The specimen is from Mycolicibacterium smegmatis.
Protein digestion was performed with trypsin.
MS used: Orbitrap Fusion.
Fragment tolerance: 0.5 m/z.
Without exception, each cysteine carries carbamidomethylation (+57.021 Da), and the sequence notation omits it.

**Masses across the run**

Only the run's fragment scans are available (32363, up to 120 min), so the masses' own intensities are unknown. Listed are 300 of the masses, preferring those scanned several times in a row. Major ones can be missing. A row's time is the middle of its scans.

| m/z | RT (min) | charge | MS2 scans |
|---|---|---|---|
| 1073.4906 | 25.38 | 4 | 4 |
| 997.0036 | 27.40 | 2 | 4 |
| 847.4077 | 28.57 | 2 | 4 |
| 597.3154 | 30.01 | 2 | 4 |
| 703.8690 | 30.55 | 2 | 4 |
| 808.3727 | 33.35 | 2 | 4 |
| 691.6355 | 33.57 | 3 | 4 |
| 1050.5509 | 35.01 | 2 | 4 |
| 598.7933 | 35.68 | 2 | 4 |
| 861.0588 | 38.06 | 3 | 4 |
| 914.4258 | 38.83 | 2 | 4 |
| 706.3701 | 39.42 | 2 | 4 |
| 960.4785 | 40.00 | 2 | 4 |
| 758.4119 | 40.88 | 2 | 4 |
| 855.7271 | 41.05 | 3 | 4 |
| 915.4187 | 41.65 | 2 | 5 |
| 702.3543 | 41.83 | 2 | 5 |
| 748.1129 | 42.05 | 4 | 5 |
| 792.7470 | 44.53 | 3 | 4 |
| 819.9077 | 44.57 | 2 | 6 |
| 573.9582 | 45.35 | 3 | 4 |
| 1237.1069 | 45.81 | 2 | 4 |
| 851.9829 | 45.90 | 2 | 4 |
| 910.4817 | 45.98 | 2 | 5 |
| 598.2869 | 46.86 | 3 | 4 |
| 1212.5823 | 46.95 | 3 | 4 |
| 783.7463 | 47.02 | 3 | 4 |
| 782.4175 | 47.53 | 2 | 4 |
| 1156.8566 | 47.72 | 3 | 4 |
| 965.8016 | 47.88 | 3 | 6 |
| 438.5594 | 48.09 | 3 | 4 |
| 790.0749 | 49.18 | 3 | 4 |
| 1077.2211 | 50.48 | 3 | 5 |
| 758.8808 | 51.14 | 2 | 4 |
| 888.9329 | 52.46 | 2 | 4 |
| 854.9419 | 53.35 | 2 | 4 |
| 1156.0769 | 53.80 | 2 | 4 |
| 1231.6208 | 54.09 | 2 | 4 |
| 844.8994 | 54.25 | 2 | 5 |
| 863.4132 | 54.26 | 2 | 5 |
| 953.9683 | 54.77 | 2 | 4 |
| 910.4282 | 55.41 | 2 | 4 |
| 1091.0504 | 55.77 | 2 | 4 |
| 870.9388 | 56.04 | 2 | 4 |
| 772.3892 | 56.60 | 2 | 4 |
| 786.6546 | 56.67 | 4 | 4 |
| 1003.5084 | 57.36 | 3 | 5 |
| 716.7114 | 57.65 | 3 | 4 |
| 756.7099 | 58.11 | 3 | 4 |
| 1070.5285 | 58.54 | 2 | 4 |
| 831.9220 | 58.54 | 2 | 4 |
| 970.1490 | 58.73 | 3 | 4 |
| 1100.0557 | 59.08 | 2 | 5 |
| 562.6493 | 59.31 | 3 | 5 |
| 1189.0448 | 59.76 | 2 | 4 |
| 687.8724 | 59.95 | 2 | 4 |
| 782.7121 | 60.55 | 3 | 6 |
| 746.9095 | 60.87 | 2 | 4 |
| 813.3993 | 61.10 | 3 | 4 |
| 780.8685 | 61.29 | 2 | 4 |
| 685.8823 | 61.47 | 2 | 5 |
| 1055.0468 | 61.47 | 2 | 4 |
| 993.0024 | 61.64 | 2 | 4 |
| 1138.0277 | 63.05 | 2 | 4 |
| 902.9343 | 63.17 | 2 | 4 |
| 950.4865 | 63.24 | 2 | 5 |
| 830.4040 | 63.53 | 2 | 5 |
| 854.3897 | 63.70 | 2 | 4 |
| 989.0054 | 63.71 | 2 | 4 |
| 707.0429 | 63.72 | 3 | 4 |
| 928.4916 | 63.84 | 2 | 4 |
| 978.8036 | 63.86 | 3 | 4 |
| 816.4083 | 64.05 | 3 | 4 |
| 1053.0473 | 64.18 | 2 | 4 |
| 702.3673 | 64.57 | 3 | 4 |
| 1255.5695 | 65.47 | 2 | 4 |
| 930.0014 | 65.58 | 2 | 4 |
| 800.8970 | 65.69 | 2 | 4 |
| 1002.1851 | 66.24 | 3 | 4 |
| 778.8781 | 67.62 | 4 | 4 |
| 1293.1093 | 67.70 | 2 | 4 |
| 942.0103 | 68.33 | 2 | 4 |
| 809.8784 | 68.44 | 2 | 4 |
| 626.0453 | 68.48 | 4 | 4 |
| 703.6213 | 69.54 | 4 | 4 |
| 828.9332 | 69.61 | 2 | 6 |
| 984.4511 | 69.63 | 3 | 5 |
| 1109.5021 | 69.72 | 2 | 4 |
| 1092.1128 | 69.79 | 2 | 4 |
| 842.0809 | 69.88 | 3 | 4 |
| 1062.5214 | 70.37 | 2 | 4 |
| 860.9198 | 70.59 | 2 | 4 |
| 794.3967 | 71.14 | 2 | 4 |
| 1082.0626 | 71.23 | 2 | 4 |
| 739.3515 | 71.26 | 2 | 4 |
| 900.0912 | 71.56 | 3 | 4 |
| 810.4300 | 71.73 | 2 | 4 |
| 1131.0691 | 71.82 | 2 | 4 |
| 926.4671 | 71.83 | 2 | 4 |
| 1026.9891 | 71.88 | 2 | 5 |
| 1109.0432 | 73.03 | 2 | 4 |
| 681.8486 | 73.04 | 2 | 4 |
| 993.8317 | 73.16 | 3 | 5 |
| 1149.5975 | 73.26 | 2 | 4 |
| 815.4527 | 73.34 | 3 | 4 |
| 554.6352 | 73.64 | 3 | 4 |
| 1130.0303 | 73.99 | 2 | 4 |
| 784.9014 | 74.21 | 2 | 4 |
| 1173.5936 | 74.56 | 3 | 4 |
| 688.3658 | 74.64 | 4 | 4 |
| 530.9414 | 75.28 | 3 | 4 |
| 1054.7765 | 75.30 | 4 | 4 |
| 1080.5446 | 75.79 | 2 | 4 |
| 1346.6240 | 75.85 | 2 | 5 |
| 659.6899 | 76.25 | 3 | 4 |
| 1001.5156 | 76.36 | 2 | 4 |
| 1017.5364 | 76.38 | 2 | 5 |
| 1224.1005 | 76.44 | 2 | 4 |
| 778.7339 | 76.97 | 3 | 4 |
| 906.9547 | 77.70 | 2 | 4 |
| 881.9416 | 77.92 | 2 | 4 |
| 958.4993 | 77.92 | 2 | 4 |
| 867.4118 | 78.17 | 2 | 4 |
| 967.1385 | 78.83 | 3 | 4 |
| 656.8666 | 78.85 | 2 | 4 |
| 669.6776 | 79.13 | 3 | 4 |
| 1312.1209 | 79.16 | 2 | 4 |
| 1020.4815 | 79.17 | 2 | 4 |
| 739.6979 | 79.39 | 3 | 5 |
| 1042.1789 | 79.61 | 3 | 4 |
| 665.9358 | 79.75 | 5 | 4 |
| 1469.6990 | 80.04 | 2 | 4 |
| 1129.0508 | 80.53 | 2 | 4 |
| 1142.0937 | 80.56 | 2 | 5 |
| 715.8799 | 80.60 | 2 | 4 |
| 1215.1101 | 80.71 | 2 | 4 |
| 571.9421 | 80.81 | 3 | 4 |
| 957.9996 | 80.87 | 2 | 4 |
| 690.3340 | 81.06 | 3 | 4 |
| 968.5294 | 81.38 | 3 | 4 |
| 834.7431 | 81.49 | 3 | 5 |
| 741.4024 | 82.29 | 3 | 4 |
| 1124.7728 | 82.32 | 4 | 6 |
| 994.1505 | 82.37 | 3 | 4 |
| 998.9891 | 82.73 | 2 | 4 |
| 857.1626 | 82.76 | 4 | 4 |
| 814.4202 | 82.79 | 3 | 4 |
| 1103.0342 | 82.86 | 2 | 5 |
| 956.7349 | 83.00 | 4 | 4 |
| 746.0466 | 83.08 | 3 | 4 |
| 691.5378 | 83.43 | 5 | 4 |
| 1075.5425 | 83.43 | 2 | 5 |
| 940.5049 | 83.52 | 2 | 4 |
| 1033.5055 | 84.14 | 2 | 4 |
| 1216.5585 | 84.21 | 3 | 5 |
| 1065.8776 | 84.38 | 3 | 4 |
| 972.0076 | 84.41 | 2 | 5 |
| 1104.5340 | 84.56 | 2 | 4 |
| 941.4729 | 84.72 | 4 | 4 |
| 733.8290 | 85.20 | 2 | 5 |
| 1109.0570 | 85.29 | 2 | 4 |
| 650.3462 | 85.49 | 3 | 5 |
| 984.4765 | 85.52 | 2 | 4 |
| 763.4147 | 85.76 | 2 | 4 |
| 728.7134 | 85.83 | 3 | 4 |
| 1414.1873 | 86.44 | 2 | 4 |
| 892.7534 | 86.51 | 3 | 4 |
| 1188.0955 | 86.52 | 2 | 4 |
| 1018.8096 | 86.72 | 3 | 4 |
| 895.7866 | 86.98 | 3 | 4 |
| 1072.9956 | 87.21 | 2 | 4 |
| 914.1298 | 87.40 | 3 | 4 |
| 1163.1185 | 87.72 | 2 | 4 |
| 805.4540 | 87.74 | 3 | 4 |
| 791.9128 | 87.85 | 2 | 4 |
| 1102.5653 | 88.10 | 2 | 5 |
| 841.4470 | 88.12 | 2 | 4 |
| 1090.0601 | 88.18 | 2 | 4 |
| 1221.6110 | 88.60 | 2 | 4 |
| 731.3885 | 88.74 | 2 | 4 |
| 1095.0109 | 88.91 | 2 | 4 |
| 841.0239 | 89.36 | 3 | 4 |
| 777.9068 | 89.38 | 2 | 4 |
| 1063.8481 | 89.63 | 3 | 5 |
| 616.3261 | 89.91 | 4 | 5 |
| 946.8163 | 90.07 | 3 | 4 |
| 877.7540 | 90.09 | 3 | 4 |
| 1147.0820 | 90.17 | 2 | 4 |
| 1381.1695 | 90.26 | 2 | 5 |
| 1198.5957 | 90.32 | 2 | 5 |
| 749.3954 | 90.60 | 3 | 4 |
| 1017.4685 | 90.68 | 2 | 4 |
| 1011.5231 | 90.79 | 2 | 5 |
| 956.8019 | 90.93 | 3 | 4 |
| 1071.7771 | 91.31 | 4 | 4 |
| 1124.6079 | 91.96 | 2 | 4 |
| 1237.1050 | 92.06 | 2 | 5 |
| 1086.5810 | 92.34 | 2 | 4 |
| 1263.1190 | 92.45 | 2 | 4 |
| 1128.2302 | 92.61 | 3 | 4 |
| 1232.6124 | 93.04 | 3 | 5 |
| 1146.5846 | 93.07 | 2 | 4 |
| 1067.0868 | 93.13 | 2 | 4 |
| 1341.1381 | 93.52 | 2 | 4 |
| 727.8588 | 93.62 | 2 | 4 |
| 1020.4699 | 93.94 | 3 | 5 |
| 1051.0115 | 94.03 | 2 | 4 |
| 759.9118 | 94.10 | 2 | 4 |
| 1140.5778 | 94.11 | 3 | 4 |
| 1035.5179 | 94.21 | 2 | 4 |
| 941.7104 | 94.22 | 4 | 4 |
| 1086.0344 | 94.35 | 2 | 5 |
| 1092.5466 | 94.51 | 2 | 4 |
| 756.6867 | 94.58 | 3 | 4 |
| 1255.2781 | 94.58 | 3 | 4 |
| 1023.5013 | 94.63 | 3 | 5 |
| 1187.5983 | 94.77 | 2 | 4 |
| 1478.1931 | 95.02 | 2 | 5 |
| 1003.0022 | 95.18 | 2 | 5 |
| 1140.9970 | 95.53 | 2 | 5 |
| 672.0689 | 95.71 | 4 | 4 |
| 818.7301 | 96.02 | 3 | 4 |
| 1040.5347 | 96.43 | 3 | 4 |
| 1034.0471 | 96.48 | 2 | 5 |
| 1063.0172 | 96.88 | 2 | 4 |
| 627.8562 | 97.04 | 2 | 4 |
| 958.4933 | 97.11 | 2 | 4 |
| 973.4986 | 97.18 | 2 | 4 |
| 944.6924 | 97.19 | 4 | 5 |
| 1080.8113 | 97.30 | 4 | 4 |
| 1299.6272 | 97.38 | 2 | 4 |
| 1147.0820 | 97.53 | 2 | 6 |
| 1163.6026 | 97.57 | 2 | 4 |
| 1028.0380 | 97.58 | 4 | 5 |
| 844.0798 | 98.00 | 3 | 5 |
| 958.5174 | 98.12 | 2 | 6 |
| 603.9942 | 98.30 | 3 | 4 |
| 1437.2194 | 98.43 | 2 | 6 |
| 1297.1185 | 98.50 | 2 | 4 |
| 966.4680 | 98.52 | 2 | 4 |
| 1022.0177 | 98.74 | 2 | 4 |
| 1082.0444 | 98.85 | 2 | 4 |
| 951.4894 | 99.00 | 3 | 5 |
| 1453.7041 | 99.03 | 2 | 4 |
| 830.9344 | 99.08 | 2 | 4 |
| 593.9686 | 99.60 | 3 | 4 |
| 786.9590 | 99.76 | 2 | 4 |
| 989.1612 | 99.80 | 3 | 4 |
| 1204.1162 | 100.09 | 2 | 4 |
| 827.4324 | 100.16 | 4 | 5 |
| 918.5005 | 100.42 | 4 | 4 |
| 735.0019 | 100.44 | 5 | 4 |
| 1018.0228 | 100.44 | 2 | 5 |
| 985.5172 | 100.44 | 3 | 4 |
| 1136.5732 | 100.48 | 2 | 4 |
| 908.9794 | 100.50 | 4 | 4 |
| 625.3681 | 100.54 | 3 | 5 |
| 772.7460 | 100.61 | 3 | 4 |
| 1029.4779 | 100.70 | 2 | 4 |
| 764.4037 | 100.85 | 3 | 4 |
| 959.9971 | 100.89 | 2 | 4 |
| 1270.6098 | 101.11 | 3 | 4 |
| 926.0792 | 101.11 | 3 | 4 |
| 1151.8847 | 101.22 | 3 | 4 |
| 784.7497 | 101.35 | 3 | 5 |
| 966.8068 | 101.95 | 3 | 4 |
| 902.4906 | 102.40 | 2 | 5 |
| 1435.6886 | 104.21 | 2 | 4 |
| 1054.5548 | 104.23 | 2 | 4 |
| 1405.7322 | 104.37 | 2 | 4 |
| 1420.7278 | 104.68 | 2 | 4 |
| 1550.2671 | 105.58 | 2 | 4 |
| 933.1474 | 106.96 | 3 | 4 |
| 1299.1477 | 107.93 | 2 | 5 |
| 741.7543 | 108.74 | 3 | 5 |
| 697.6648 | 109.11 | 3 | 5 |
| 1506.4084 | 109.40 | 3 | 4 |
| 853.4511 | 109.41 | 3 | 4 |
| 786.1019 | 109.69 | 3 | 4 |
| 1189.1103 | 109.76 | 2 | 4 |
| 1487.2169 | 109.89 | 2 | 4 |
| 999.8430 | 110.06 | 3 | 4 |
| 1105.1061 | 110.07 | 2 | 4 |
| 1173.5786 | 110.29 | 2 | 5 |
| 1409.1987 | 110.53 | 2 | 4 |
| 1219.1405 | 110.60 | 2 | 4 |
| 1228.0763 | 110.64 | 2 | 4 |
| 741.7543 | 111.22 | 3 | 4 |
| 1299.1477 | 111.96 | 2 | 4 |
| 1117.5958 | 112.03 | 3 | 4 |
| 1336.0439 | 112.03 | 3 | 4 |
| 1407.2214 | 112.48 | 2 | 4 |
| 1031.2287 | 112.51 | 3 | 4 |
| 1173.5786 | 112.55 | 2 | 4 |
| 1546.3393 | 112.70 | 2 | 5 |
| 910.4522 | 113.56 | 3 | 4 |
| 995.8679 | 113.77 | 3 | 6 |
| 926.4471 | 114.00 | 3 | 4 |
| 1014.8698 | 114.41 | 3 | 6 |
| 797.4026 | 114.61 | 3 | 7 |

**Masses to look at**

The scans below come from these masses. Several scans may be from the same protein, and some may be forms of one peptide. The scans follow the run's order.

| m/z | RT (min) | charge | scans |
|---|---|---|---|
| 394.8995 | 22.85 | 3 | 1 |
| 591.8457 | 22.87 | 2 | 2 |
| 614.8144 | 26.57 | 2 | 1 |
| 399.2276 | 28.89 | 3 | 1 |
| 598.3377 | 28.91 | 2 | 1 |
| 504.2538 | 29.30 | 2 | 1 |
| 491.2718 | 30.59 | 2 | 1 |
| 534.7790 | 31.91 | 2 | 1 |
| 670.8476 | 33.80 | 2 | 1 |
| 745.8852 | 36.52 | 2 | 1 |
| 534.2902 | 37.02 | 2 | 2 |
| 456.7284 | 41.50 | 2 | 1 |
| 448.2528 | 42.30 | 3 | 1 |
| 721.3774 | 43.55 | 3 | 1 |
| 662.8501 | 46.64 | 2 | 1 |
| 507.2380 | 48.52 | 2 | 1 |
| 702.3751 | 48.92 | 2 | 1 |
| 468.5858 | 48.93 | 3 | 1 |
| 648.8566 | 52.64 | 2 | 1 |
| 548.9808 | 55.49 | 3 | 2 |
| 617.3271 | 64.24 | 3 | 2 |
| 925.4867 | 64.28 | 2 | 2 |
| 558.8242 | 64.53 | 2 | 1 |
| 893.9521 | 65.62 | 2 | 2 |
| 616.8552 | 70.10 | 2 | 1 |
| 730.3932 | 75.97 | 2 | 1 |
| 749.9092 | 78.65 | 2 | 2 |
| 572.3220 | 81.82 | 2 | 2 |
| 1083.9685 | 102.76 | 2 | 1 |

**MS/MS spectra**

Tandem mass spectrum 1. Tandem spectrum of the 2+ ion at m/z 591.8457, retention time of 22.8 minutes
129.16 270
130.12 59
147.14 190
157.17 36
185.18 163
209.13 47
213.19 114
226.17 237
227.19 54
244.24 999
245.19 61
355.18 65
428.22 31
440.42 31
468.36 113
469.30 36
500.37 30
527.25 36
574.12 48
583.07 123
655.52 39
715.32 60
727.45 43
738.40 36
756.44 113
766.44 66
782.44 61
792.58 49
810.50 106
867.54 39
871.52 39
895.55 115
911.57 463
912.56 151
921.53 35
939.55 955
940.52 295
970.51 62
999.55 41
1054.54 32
Best match: IVVRPSGTEPK
Probability correct: 99%
Competing matches: none
From: Phosphoglucomutase/phosphomannomutase (MSMEG_1695, A0QT33)
Peak assignments: y1-H2O (129.16), y1 (147.14), a2 (185.18), b2 (213.19), y2-H2O (226.17), y2 (244.24), y3-H2O (355.18), a4 (440.42), b4 (468.36), b4 M+1 (469.30), parent-H2O²⁺ (583.07), y7 (715.32), a8 (782.44), b8-H2O (792.58), b8 (810.50), y8 (871.52), a9 (911.57), b9-H2O (921.53), b9 (939.55), b9 M+1 (940.52), y9 (970.51)

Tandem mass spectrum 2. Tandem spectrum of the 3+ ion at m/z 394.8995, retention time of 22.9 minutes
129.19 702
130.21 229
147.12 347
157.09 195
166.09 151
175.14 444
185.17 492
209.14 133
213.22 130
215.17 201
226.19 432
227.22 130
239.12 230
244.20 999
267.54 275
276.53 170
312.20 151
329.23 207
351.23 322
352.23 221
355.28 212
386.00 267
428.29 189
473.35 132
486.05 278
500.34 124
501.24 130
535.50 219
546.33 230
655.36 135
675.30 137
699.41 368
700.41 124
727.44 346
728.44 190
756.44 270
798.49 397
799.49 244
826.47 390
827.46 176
Same neutral mass as scan 1, at another charge and at about the same time. Recurring here: that scan's b2, y1 and y2.
Best match: IVVRPSGTEPK
Probability correct: 99%
Competing matches: none
From: Phosphoglucomutase/phosphomannomutase (MSMEG_1695, A0QT33)
Peak assignments: y1-H2O (129.19), y1 (147.12), a2 (185.17), b2 (213.22), y2-H2O (226.19), y2 (244.20), b3 (312.20), b7²⁺ or y3-H2O (355.28), y9²⁺ (486.05), y10²⁺ (535.50)

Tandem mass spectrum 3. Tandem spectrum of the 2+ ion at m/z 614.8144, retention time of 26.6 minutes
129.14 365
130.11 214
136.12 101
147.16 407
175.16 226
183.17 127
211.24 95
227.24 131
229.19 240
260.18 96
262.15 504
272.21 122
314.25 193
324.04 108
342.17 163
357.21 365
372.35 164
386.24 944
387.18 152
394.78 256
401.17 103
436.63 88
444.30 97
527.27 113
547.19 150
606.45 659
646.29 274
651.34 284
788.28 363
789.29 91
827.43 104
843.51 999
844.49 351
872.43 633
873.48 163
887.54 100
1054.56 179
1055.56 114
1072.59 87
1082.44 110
Best match: RNDPMVNINR
Probability correct: 99%
Competing matches: none
From: Acyl-CoA:diacylglycerol acyltransferase (MSMEI_6404, I7FNG4)
Peak assignments: a1 (129.14), y1 (175.16), y2-NH3 (272.21), b6²⁺ (357.21), b3 (386.24), b3 M+1 (387.18), b7 (827.43), y7 (843.51), y7 M+1 (844.49), b9 (1054.56), b9 M+1 (1055.56), y9 (1072.59)

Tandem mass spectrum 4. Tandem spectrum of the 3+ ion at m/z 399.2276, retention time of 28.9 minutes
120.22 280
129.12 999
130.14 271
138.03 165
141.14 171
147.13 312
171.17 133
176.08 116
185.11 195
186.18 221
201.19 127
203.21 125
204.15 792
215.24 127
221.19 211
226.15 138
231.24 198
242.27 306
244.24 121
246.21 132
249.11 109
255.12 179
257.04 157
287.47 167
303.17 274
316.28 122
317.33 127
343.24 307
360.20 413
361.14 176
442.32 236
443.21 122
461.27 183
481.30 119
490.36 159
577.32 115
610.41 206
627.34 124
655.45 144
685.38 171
Best match: KLTFTGSTGVGK
Probability correct: 99%
Competing matches: none
From: Succinate semialdehyde dehydrogenase (MSMEI_5386, I7G7Z8)
Peak assignments: imm(F) (120.22), y1-H2O (129.12), y1 (147.13), y2-H2O (186.18), y2 (204.15), y5²⁺ (231.24), b2 (242.27), y3 (303.17), b3 (343.24), y4 (360.20), y5 (461.27), b4 (490.36)

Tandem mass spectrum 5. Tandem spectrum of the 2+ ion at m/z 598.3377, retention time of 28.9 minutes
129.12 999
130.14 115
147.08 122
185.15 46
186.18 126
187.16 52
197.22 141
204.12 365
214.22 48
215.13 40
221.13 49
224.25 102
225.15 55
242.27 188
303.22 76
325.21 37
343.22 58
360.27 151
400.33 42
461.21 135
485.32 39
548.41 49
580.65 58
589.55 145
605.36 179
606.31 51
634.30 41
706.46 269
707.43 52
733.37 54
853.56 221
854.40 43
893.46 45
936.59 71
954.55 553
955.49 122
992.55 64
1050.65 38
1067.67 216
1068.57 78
Same neutral mass as scan 4, at another charge and at about the same time. The peaks in common include scan 4's b2, y1, y2, y3, y4 and y5.
Best match: KLTFTGSTGVGK
Probability correct: 99%
Competing matches: none
From: Succinate semialdehyde dehydrogenase (MSMEI_5386, I7G7Z8)
Peak assignments: y1-H2O (129.12), y1 (147.08), y2-H2O (186.18), y2 (204.12), a2 (214.22), b2-H2O (224.25), b2 (242.27), y3 (303.22), b3-H2O (325.21), y4 (360.27), y5 (461.21), y6 (548.41), parent-H2O²⁺ (589.55), y7 (605.36), y7 M+1 (606.31), y8 (706.46), y9 (853.56), y9 M+1 (854.40), b9 (893.46), y10-H2O (936.59), y10 (954.55), y10 M+1 (955.49), b10 (992.55), y11-NH3 (1050.65), y11 (1067.67), y11 M+1 (1068.57)

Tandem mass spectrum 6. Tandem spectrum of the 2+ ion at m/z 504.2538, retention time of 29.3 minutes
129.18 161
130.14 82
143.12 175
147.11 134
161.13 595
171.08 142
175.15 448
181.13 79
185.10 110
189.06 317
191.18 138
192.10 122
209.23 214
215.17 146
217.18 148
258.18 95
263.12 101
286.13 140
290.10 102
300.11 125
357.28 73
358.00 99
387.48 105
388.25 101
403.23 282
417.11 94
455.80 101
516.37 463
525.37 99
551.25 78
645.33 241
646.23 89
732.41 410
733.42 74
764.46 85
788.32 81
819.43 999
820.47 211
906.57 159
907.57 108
Best match: TSSSELLDR
Probability correct: 99%
Competing matches: none
From: Short-chain dehydrogenase/reductase SDR (MSMEI_5851, I7GFZ0)
Peak assignments: a2 (161.13), b2-H2O (171.08), y1 (175.15), b2 (189.06), b3-H2O (258.18), y2 (290.10), y3 (403.23), y4 (516.37), y5 (645.33), y5 M+1 (646.23), y6 (732.41), y6 M+1 (733.42), y7 (819.43), y7 M+1 (820.47), y8 (906.57), y8 M+1 (907.57)

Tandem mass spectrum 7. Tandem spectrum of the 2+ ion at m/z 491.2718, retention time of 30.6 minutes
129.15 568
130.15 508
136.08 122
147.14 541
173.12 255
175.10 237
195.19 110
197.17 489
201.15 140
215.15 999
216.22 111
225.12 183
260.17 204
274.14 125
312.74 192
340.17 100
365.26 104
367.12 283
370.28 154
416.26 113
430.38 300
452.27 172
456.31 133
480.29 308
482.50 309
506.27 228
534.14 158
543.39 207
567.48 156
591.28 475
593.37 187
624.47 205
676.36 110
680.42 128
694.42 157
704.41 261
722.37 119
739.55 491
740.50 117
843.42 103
Best match: EIDGHGLLK
Probability correct: 99%
Competing matches: none
From: Short-chain dehydrogenase/reductase SDR (MSMEI_5851, I7GFZ0)
Peak assignments: y1-H2O (129.15), y1 (147.14), a2 (215.15), b2-H2O (225.12), y2 (260.17), y6²⁺ (312.74), b3-H2O (340.17), y7²⁺ (370.28), y4 (430.38), parent-H2O²⁺ (482.50), y5 (567.48), b6-H2O (591.28), y6 (624.47), a7 (694.42), b7-H2O (704.41), b7 (722.37), y7 (739.55), y7 M+1 (740.50)

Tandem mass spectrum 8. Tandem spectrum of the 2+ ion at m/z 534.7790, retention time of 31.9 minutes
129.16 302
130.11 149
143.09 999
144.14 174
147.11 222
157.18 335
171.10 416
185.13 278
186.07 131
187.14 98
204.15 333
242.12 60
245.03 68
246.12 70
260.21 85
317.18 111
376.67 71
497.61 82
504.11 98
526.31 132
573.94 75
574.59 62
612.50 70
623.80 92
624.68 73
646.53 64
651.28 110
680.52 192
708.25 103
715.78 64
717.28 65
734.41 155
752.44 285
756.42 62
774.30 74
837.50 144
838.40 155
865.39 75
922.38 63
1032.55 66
Best match: RMSEFTLGK
Probability correct: 99%
Competing matches: none
From: Succinate semialdehyde dehydrogenase (MSMEI_5386, I7G7Z8)
Peak assignments: a1 (129.16), y1 (147.11), y2 (204.15), a2 (260.21), y3 (317.18), b6²⁺ (376.67), b4 (504.11), b5 (651.28), b6-H2O (734.41), b6 (752.44), b7 (865.39), b8 (922.38)

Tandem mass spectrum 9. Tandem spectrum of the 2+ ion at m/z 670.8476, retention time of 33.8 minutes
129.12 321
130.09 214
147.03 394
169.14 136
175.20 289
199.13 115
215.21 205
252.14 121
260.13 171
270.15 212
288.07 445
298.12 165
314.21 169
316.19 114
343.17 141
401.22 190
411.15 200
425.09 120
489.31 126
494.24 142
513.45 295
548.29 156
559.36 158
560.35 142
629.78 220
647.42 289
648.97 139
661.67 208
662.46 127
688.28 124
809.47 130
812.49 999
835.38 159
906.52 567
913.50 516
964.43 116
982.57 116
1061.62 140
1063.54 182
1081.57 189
Best match: ESAM(+15.99)PHLAEVIK
Probability correct: 99%
Competing matches: none
From: Oxidoreductase (MSMEI_2458, I7G6S5)
Peak assignments: y1-H2O (129.12), y1 (147.03), b2-H2O (199.13), y2 or a3 (260.13), b3-H2O (270.15), b3 (288.07), y5 (559.36), parent-H2O²⁺ (661.67), y7 (809.47), b8-H2O (835.38), y8 (906.52), b9-H2O (964.43), b10-H2O (1063.54), b10 (1081.57)

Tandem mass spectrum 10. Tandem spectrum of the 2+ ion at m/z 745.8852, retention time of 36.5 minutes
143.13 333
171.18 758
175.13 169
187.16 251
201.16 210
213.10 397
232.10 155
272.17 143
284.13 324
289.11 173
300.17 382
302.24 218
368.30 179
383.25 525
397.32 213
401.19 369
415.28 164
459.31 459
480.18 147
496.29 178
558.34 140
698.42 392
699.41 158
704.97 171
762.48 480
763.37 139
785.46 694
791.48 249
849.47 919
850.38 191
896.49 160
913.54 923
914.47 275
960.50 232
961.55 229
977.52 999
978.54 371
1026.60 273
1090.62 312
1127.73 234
Best match: VAETIQSGM(+15.99)VGINR
Probability correct: 99%
Competing matches: none
From: Succinate semialdehyde dehydrogenase (MSMEI_5386, I7G7Z8)
Peak assignments: a2 (143.13), b2 (171.18), y1 (175.13), a3 or y2-NH3 (272.17), y2 (289.11), b3 (300.17), b4-H2O (383.25), b4 (401.19), y4 (459.31), b5-H2O (496.29), y5 (558.34), y7 (762.48), y7 M+1 (763.37), y8 (849.47), y8 M+1 (850.38), y9-NH3 (960.50), y9 (977.52), y9 M+1 (978.54), y10 (1090.62)

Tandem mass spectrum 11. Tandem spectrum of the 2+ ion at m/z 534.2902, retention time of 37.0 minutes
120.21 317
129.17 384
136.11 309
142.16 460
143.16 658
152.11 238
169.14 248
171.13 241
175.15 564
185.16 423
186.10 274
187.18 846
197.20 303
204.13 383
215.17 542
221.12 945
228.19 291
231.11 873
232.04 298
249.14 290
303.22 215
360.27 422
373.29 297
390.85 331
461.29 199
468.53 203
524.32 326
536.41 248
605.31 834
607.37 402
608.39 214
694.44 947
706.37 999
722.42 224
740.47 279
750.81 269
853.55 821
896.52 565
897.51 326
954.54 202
Against scan 5, the neutral mass is about 128.10 Da lighter. The peaks in common include that scan's y2, y3, y4, y5, y7, y8, y9 and y10.
Best match: LTFTGSTGVGK
Probability correct: 99%
Competing matches: none
From: Succinate semialdehyde dehydrogenase (MSMEI_5386, I7G7Z8)
Peak assignments: imm(F) (120.21), y1-H2O (129.17), a2 (187.18), b2-H2O (197.20), y2 (204.13), b2 (215.17), y5²⁺ (231.11), y3 (303.22), y4 (360.27), y5 (461.29), y7 (605.31), b6 (607.37), b6 M+1 (608.39), y8 (706.37), y9 (853.55), y10 (954.54)

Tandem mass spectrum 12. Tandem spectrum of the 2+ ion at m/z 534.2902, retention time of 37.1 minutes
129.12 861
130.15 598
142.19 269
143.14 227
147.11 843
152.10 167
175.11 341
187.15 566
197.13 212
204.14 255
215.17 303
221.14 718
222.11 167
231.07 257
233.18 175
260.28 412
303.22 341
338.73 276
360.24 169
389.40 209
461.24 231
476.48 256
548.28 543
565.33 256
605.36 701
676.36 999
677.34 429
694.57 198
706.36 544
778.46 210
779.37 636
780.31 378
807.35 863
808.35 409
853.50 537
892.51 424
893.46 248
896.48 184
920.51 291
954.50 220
The same precursor as scan 11 and at about the same time. Recurring here: scan 11's y3, y4, y5, y5²⁺, y7, y8, y9 and y10.
Best match: LTFTGSTGVGK
Probability correct: 99%
Competing matches: none
From: Succinate semialdehyde dehydrogenase (MSMEI_5386, I7G7Z8)
Peak assignments: y1-H2O (129.12), y1 (147.11), a2 (187.15), b2-H2O (197.13), y2 (204.14), b2 (215.17), y5²⁺ (231.07), y3 (303.22), y4 (360.24), y5 (461.24), y6 (548.28), y7 (605.36), y8 (706.36), y9 (853.50), y10 (954.50)

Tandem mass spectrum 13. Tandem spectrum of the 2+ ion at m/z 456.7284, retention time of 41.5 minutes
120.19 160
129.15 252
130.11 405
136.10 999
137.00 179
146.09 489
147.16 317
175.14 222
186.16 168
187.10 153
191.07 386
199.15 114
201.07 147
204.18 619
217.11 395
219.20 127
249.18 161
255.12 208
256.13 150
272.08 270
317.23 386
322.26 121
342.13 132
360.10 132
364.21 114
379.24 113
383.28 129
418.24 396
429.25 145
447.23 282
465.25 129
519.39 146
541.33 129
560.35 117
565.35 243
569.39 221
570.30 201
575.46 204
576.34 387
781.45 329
Against scan 8, the neutral mass is about 156.10 Da lighter. Recurring here: that scan's y1, y2 and y3.
Best match: MSEFTLGK
Probability correct: 99%
Competing matches: none
From: Succinate semialdehyde dehydrogenase (MSMEI_5386, I7G7Z8)
Peak assignments: imm(F) (120.19), y1-H2O (129.15), y1-NH3 (130.11), y1 (147.16), y2-H2O (186.16), a2 (191.07), b2-H2O (201.07), y2 (204.18), b2 (219.20), y3 (317.23), y4 (418.24), y5 (565.35), y7 (781.45)

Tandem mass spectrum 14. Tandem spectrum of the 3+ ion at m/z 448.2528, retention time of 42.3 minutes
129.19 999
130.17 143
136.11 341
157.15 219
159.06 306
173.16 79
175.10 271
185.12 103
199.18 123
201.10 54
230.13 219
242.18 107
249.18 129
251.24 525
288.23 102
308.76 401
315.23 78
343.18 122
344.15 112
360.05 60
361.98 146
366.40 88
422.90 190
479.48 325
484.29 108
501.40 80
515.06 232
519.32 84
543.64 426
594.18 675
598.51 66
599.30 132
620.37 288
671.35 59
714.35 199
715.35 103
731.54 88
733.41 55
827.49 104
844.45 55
Best match: GVTGALIDDGRLR
Probability correct: 99%
Competing matches: none
From: Succinate semialdehyde dehydrogenase (MSMEI_5386, I7G7Z8)
Peak assignments: a2 (129.19), b2 (157.15), y1 (175.10), a3 (230.13), y4²⁺ (251.24), y2 (288.23), y5²⁺ (308.76), b4 (315.23), y6²⁺ (366.40), y7²⁺ (422.90), y8²⁺ (479.48), y4-NH3 (484.29), y4 (501.40), y9²⁺ (515.06), b11-H2O²⁺ (519.32), y10²⁺ (543.64), y11²⁺ (594.18), y5-H2O (598.51), y5-NH3 (599.30), y6-NH3 (714.35), y6-NH3 M+1 (715.35), y6 (731.54), y7 (844.45)

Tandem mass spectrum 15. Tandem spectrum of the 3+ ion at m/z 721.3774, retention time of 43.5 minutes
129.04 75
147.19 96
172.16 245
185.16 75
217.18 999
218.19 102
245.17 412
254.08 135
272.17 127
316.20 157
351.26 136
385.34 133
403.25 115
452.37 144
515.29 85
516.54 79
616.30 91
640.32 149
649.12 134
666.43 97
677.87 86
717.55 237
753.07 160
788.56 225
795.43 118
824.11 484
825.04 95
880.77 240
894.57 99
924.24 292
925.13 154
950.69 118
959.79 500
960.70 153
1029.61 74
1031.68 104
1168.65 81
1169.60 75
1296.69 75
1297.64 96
Best match: MLASIAAAHGAHHVETLTGFK
Probability correct: 99%
Competing matches: none
From: Phosphoglucomutase/phosphomannomutase (MSMEG_1695, A0QT33)
Peak assignments: y1-H2O (129.04), y1 (147.19), a2 (217.18), b2 (245.17), b3 (316.20), y3 (351.26), b4 (403.25), y4 (452.37), y9²⁺ (516.54), y12²⁺ (649.12), y6 (666.43), y20³⁺ (677.87), y13²⁺ (717.55), y14²⁺ (753.07), y15²⁺ (788.56), y7 (795.43), y16²⁺ (824.11), y17²⁺ (880.77), y8 (894.57), y18²⁺ (924.24), y19-H2O²⁺ (950.69), y19²⁺ (959.79), y9 (1031.68), y10 (1168.65), y10 M+1 (1169.60), y12 (1296.69)

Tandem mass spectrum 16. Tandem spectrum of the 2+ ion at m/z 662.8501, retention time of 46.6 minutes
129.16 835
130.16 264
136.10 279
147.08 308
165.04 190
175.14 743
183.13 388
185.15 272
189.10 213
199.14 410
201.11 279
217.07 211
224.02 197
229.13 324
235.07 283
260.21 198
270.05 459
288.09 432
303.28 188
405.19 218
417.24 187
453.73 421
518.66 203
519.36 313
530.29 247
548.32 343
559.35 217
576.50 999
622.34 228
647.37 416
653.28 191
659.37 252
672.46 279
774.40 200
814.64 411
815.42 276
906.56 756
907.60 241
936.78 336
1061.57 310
Against scan 9, the neutral mass is about 16.00 Da lighter. Shared peaks include that scan's b3, y1, y5 and y8.
Best match: ESAMPHLAEVIK
Probability correct: 99%
Competing matches: none
From: Oxidoreductase (MSMEI_2458, I7G6S5)
Peak assignments: y1-H2O (129.16), y1 (147.08), a2 (189.10), b2-H2O (199.14), b2 (217.07), y2 or a3 (260.21), b3-H2O (270.05), b3 (288.09), y7²⁺ (405.19), y8²⁺ (453.73), y9²⁺ (519.36), y5 (559.35), b6 (653.28), y6 (672.46), y8 (906.56), y8 M+1 (907.60)

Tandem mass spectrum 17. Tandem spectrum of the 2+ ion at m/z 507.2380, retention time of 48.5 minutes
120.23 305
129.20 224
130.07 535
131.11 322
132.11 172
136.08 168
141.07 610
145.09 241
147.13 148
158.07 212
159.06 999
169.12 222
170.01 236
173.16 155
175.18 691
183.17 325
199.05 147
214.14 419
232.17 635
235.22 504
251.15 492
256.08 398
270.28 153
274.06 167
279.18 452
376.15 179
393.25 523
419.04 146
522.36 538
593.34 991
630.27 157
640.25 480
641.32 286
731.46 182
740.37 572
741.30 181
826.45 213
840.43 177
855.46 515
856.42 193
Best match: GTDFAEFAR
Probability correct: 99%
Competing matches: none
From: Oxidoreductase (MSMEI_2458, I7G6S5)
Peak assignments: imm(F) (120.23), b2-H2O (141.07), y1-NH3 (158.07), b2 (159.06), y1 (175.18), b3-H2O (256.08), b3 (274.06), y3-NH3 (376.15), y3 (393.25), y4 (522.36), y5 (593.34), y6 (740.37), y6 M+1 (741.30), y7 (855.46), y7 M+1 (856.42)

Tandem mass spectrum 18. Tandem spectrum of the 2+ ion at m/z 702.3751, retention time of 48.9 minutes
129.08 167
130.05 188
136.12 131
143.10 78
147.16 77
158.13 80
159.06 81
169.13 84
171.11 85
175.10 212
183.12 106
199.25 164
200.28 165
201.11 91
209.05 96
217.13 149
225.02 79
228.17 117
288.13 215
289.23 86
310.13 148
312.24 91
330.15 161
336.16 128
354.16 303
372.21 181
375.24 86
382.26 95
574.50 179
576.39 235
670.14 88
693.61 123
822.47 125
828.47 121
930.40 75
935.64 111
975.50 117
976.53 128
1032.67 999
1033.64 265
Best match: FSHPLTFGTAGLR
Probability correct: 99%
Competing matches: none
From: Phosphoglucomutase/phosphomannomutase (MSMEG_1695, A0QT33)
Peak assignments: y1-NH3 (158.13), y1 (175.10), b2-H2O (217.13), y2 (288.13), b3-H2O (354.16), b3 (372.21), y6 (574.50), parent-H2O²⁺ (693.61), y8 (822.47), y9 (935.64), y10 (1032.67), y10 M+1 (1033.64)

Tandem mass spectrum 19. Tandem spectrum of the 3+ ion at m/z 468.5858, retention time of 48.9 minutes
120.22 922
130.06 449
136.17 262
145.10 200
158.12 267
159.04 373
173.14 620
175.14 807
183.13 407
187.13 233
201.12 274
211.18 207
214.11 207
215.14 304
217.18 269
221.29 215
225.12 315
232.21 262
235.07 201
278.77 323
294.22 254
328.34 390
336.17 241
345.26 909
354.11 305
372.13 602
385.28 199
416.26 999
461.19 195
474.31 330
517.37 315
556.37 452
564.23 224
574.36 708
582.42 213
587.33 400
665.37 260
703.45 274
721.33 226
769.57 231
The same neutral mass as scan 18, at another charge and at about the same time. The peaks in common include scan 18's b3, y1 and y6.
Best match: FSHPLTFGTAGLR
Probability correct: 99%
Competing matches: none
From: Phosphoglucomutase/phosphomannomutase (MSMEG_1695, A0QT33)
Peak assignments: imm(F) (120.22), y1-NH3 (158.12), y3²⁺ (173.14), y1 (175.14), b2-H2O (217.18), b2 or b4²⁺ (235.07), y3 (345.26), b3 (372.13), y4 (416.26), y5 (517.37), b5-H2O (564.23), y6 (574.36), b5 (582.42), b6-H2O (665.37), y7-H2O (703.45), y7 (721.33)

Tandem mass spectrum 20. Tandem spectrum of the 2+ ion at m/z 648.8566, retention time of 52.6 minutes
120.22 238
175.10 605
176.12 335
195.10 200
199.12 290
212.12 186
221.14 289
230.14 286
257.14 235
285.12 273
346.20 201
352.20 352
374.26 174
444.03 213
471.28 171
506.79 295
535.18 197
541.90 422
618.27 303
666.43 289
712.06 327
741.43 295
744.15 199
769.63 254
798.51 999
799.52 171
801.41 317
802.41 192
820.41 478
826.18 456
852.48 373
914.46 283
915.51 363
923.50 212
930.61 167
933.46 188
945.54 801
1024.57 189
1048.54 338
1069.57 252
Best match: LTHFGPAGLLDR
Probability correct: 90%
Competing matches: none
From: Oxidoreductase (MSMEI_2458, I7G6S5)
Peak assignments: imm(F) (120.22), y1 (175.10), b3 (352.20), a4 (471.28), y10²⁺ (541.90), y7 (741.43), y8 (798.51), y8 M+1 (799.52), y9 (945.54)

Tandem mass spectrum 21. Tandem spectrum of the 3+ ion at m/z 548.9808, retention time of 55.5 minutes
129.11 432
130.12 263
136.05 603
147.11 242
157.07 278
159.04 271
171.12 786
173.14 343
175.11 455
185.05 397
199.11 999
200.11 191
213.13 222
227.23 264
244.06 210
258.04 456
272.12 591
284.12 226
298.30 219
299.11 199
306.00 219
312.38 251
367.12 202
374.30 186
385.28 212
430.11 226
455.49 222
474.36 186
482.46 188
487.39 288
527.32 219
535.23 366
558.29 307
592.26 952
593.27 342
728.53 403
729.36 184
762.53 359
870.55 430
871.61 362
Best match: VVLVTAAAGTGIGSTTAR
Probability correct: 90%
Competing matches: none
From: Short-chain dehydrogenase/reductase SDR (MSMEI_5851, I7GFZ0)
Peak assignments: y1-H2O (157.07), a2 (171.12), y1 (175.11), b2 (199.11), a3 (284.12), y11-H2O²⁺ (487.39), b12²⁺ (527.32), y5 (535.23), y6 (592.26), y6 M+1 (593.27), y8 (762.53)

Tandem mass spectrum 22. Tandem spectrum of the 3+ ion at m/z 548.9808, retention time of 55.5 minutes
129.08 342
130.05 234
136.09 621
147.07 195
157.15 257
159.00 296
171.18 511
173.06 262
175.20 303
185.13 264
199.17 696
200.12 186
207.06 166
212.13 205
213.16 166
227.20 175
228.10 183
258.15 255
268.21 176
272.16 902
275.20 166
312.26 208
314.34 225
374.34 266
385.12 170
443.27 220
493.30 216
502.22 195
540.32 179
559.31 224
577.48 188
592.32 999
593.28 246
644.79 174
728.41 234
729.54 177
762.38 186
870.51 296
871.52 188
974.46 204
Same precursor as scan 21 and at about the same time. The peaks in common include scan 21's b2, y1, y6 and y8.
Best match: VVLVTAAAGTGIGSTTAR
Probability correct: 90%
Competing matches: none
From: Short-chain dehydrogenase/reductase SDR (MSMEI_5851, I7GFZ0)
Peak assignments: y1-H2O (157.15), a2 (171.18), y1 (175.20), b2 (199.17), y2-H2O (228.10), y5²⁺ (268.21), b3 (312.26), y6 (592.32), y6 M+1 (593.28), y8 (762.38)

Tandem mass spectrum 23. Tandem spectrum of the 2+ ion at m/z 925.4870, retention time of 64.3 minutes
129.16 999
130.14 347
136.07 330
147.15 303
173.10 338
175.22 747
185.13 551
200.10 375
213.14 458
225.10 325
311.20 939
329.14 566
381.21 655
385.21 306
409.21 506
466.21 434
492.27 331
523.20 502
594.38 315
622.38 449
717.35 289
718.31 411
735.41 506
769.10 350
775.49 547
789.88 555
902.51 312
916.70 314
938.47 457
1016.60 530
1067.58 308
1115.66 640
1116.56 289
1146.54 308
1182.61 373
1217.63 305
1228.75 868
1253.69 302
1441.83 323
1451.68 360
Best match: GVDHGGVIVNNASVLGWR
Probability correct: 99%
Competing matches: none
From: Short-chain dehydrogenase/reductase SDR (MSMEI_5851, I7GFZ0)
Peak assignments: a2 (129.16), y1 (175.22), a4 (381.21), b4 (409.21), b5 (466.21), b6 (523.20), a7 (594.38), b7 (622.38), b8-H2O or y6 (717.35), b8 (735.41), y8 (902.51), parent-H2O²⁺ (916.70), y9 (1016.60), y10 (1115.66), y11 (1228.75), y14 (1441.83)

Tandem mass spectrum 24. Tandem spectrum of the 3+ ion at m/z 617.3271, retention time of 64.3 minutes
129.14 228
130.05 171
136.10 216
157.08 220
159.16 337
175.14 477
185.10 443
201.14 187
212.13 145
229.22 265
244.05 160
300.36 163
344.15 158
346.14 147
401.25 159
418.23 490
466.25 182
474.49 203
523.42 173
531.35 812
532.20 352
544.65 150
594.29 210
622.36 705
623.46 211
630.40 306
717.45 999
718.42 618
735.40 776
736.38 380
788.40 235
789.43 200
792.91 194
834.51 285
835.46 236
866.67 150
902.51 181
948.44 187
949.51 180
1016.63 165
The same neutral mass as scan 23, in a different charge state and at about the same time. The peaks in common include that scan's b5, b7, b8, y1, y8 and y9.
Best match: GVDHGGVIVNNASVLGWR
Probability correct: 99%
Competing matches: none
From: Short-chain dehydrogenase/reductase SDR (MSMEI_5851, I7GFZ0)
Peak assignments: a2 (129.14), b2 (157.08), imm(W) (159.16), y1 (175.14), y2-NH3 (344.15), y3-NH3 (401.25), y3 (418.23), b5 (466.25), y4 (531.35), y4 M+1 (532.20), a7 (594.29), b7 (622.36), b7 M+1 (623.46), y5 (630.40), y6 (717.45), b8 (735.40), b8 M+1 (736.38), y7 (788.40), b9 (834.51), y8 (902.51), b10 (948.44), y9 (1016.63)

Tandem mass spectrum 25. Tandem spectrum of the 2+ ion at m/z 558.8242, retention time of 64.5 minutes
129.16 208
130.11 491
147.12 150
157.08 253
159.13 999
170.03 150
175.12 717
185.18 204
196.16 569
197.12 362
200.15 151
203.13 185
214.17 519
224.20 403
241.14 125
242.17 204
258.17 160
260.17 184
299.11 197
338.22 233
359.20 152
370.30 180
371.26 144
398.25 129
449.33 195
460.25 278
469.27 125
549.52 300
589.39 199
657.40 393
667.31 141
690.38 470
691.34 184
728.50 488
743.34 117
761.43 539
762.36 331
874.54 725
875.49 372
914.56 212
Best match: TTWAVAQVLK
Probability correct: 99%
Competing matches: none
From: Phosphoglucomutase/phosphomannomutase (MSMEG_1695, A0QT33)
Peak assignments: y1-H2O (129.16), y1 (147.12), imm(W) (159.13), a2 (175.12), b2-H2O (185.18), b2 (203.13), y2-H2O (242.17), y2 (260.17), y3 (359.20), b4 (460.25), y4-H2O (469.27), parent-H2O²⁺ (549.52), y6 (657.40), y7 (728.50), y8 (914.56)

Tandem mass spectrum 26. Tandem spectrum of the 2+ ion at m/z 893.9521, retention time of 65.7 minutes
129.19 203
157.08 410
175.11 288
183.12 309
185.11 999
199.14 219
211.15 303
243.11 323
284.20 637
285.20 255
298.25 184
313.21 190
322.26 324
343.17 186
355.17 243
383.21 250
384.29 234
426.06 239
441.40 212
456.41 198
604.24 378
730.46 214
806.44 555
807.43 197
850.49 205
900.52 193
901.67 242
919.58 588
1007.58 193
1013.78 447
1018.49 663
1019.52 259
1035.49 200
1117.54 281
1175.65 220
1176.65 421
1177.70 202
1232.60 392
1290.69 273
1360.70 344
Best match: ALLEGADVVISDYHER
Probability correct: 99%
Competing matches: none
From: Short-chain dehydrogenase/reductase SDR (MSMEI_5851, I7GFZ0)
Peak assignments: a2 (157.08), y1 (175.11), b2 (185.11), b3 (298.25), y3 (441.40), a5 (456.41), y4 (604.24), y6 (806.44), y6 M+1 (807.43), b9-H2O (850.49), y7 (919.58), y8 (1018.49), y8 M+1 (1019.52), y9 (1117.54), y10 (1232.60), y12 (1360.70)

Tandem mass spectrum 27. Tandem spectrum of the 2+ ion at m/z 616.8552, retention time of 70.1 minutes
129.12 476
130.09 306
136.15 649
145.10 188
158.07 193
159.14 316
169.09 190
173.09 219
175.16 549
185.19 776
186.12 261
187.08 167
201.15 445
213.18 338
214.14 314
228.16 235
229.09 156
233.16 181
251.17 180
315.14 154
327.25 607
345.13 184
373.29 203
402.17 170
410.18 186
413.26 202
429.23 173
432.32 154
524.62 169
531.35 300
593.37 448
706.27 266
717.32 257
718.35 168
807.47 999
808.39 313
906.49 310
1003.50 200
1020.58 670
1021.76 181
Best match: VLNVTLTSVMR
Probability correct: 99%
Competing matches: none
From: Short-chain dehydrogenase/reductase SDR (MSMEI_5851, I7GFZ0)
Peak assignments: y1-NH3 (158.07), y1 (175.16), a2 (185.19), b2 (213.18), b3 (327.25), y5 (593.37), y7 (807.47), y7 M+1 (808.39), y8 (906.49), y9-NH3 (1003.50), y9 (1020.58), y9 M+1 (1021.76)

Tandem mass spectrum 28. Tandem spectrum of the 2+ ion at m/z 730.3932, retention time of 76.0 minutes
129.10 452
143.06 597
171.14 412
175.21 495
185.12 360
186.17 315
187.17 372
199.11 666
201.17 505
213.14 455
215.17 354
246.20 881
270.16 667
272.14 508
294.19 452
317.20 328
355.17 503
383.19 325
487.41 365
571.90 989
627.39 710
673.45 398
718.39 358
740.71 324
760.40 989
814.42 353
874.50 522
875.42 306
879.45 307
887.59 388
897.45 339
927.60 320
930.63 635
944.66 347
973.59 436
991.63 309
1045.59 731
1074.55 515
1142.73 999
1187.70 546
Best match: FGIPDGLSGEAVAVK
Probability correct: 99%
Competing matches: none
From: Beta-lactamase (MSMEG_6822, A0R788)
Peak assignments: b2-H2O (187.17), y2 (246.20), y3 (317.20), y5 (487.41), y12²⁺ (571.90), y7 (673.45), y8 (760.40), y10 (930.63), b10 (973.59), y11 (1045.59), y12 (1142.73)

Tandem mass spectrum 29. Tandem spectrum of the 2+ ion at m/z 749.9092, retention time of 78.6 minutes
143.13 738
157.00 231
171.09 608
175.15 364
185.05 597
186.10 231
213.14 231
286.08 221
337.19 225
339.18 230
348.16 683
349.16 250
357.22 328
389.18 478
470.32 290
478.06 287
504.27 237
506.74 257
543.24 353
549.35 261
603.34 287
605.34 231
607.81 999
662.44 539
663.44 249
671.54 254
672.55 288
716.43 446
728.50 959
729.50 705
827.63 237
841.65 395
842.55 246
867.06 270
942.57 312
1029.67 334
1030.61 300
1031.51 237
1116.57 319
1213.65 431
Best match: GLDPSSTLGPLINSK
Probability correct: 99%
Competing matches: none
From: Succinate semialdehyde dehydrogenase (MSMEI_5386, I7G7Z8)
Peak assignments: a2 (143.13), b2 (171.09), b3 (286.08), y3 (348.16), b5 (470.32), y12²⁺ (607.81), y6 (671.54), y7 (728.50), y8 (841.65), y8 M+1 (842.55), y9 (942.57), y10 (1029.67), y11 (1116.57), y12 (1213.65)

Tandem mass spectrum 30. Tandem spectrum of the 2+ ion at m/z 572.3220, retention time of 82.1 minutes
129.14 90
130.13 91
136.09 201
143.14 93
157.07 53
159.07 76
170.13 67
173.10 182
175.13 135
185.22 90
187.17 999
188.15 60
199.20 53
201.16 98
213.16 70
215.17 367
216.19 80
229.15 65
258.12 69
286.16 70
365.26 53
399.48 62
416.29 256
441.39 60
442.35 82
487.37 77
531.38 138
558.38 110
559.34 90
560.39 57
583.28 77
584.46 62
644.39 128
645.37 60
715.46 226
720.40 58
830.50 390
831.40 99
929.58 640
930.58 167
Best match: TIVDALDGLAR
Probability correct: 99%
Competing matches: none
From: Phosphoglucomutase/phosphomannomutase (MSMEG_1695, A0QT33)
Peak assignments: y1-H2O (157.07), y1 (175.13), a2 (187.17), b2 (215.17), y2-NH3 (229.15), a3 (286.16), y4 (416.29), y5 (531.38), y6 (644.39), y6 M+1 (645.37), y7 (715.46), y8 (830.50), y8 M+1 (831.40), y9 (929.58), y9 M+1 (930.58)

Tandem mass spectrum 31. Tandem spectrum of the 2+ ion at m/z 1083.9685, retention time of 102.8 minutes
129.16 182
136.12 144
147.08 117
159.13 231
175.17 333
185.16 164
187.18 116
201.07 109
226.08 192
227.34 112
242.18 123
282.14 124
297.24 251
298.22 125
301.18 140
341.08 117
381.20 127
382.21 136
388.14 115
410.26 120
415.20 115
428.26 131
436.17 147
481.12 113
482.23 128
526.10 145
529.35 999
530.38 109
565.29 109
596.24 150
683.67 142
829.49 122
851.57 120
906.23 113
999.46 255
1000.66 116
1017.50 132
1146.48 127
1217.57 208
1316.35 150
Best match: DAGGYNSADMWGLANDPAWR
Probability correct: 90%
Competing matches: none
From: Acyl-CoA:diacylglycerol acyltransferase (MSMEI_6404, I7FNG4)
Peak assignments: imm(Y) (136.12), y1 (175.17), b2 (187.18), b3-H2O (226.08), b4 (301.18), y3-NH3 (415.20), a5 (436.17), y4 (529.35), y4 M+1 (530.38), y7 (829.49), y9 (999.46), y19-H2O²⁺ (1017.50)

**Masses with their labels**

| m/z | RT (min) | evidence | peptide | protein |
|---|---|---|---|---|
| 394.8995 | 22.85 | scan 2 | IVVRPSGTEPK | Phosphoglucomutase/phosphomannomutase (A0QT33) |
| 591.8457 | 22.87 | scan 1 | IVVRPSGTEPK | Phosphoglucomutase/phosphomannomutase (A0QT33) |
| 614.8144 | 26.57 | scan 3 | RNDPMVNINR | Acyl-CoA:diacylglycerol acyltransferase (I7FNG4) |
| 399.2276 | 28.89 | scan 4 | KLTFTGSTGVGK | Succinate semialdehyde dehydrogenase (I7G7Z8) |
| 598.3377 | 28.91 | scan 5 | KLTFTGSTGVGK | Succinate semialdehyde dehydrogenase (I7G7Z8) |
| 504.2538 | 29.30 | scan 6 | TSSSELLDR | Short-chain dehydrogenase/reductase SDR (I7GFZ0) |
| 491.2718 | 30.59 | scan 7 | EIDGHGLLK | Short-chain dehydrogenase/reductase SDR (I7GFZ0) |
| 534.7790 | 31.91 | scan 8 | RMSEFTLGK | Succinate semialdehyde dehydrogenase (I7G7Z8) |
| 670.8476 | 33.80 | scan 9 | ESAM(+15.99)PHLAEVIK | Oxidoreductase (I7G6S5) |
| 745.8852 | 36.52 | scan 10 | VAETIQSGM(+15.99)VGINR | Succinate semialdehyde dehydrogenase (I7G7Z8) |
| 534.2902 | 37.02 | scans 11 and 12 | LTFTGSTGVGK | Succinate semialdehyde dehydrogenase (I7G7Z8) |
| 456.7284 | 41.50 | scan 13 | MSEFTLGK | Succinate semialdehyde dehydrogenase (I7G7Z8) |
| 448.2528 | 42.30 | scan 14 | GVTGALIDDGRLR | Succinate semialdehyde dehydrogenase (I7G7Z8) |
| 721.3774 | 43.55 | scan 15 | MLASIAAAHGAHHVETLTGFK | Phosphoglucomutase/phosphomannomutase (A0QT33) |
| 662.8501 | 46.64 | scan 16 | ESAMPHLAEVIK | Oxidoreductase (I7G6S5) |
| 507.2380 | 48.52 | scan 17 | GTDFAEFAR | Oxidoreductase (I7G6S5) |
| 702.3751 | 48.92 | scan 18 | FSHPLTFGTAGLR | Phosphoglucomutase/phosphomannomutase (A0QT33) |
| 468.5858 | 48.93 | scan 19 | FSHPLTFGTAGLR | Phosphoglucomutase/phosphomannomutase (A0QT33) |
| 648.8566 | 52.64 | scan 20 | LTHFGPAGLLDR | Oxidoreductase (I7G6S5) |
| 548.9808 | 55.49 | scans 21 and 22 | VVLVTAAAGTGIGSTTAR | Short-chain dehydrogenase/reductase SDR (I7GFZ0) |
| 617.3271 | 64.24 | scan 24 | GVDHGGVIVNNASVLGWR | Short-chain dehydrogenase/reductase SDR (I7GFZ0) |
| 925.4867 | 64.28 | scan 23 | GVDHGGVIVNNASVLGWR | Short-chain dehydrogenase/reductase SDR (I7GFZ0) |
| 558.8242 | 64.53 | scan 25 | TTWAVAQVLK | Phosphoglucomutase/phosphomannomutase (A0QT33) |
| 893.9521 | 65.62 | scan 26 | ALLEGADVVISDYHER | Short-chain dehydrogenase/reductase SDR (I7GFZ0) |
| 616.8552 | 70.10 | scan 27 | VLNVTLTSVMR | Short-chain dehydrogenase/reductase SDR (I7GFZ0) |
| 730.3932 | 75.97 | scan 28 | FGIPDGLSGEAVAVK | Beta-lactamase (A0R788) |
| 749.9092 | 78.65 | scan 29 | GLDPSSTLGPLINSK | Succinate semialdehyde dehydrogenase (I7G7Z8) |
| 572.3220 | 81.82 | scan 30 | TIVDALDGLAR | Phosphoglucomutase/phosphomannomutase (A0QT33) |
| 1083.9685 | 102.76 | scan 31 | DAGGYNSADMWGLANDPAWR | Acyl-CoA:diacylglycerol acyltransferase (I7FNG4) |

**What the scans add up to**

- Scans 1, 2, 15, 18, 19, 25 and 30: 5 peptides of Phosphoglucomutase/phosphomannomutase (MSMEG_1695, A0QT33). These scans cover residues 36-48, 66-75, 341-361, 415-425 and 492-502 of its 538 residues.
- Scans 3 and 31: 2 peptides of Acyl-CoA:diacylglycerol acyltransferase (MSMEI_6404, I7FNG4). These scans cover residues 205-234 of its 400 residues.
- Scans 4, 5, 8, 10, 11, 12, 13, 14 and 29: 7 peptides of Succinate semialdehyde dehydrogenase (MSMEI_5386, I7G7Z8). These scans cover residues 215-239, 312-335 and 429-442 of its 482 residues.
- Scans 6, 7, 21, 22, 23, 24, 26 and 27: 6 peptides of Short-chain dehydrogenase/reductase SDR (MSMEI_5851, I7GFZ0). These scans cover residues 9-17, 20-37, 39-54, 124-134, 145-162 and 211-219 of its 262 residues.
- Scans 9, 16, 17 and 20: 3 peptides of Oxidoreductase (MSMEI_2458, I7G6S5). These scans cover residues 22-30, 206-217 and 305-316 of its 319 residues.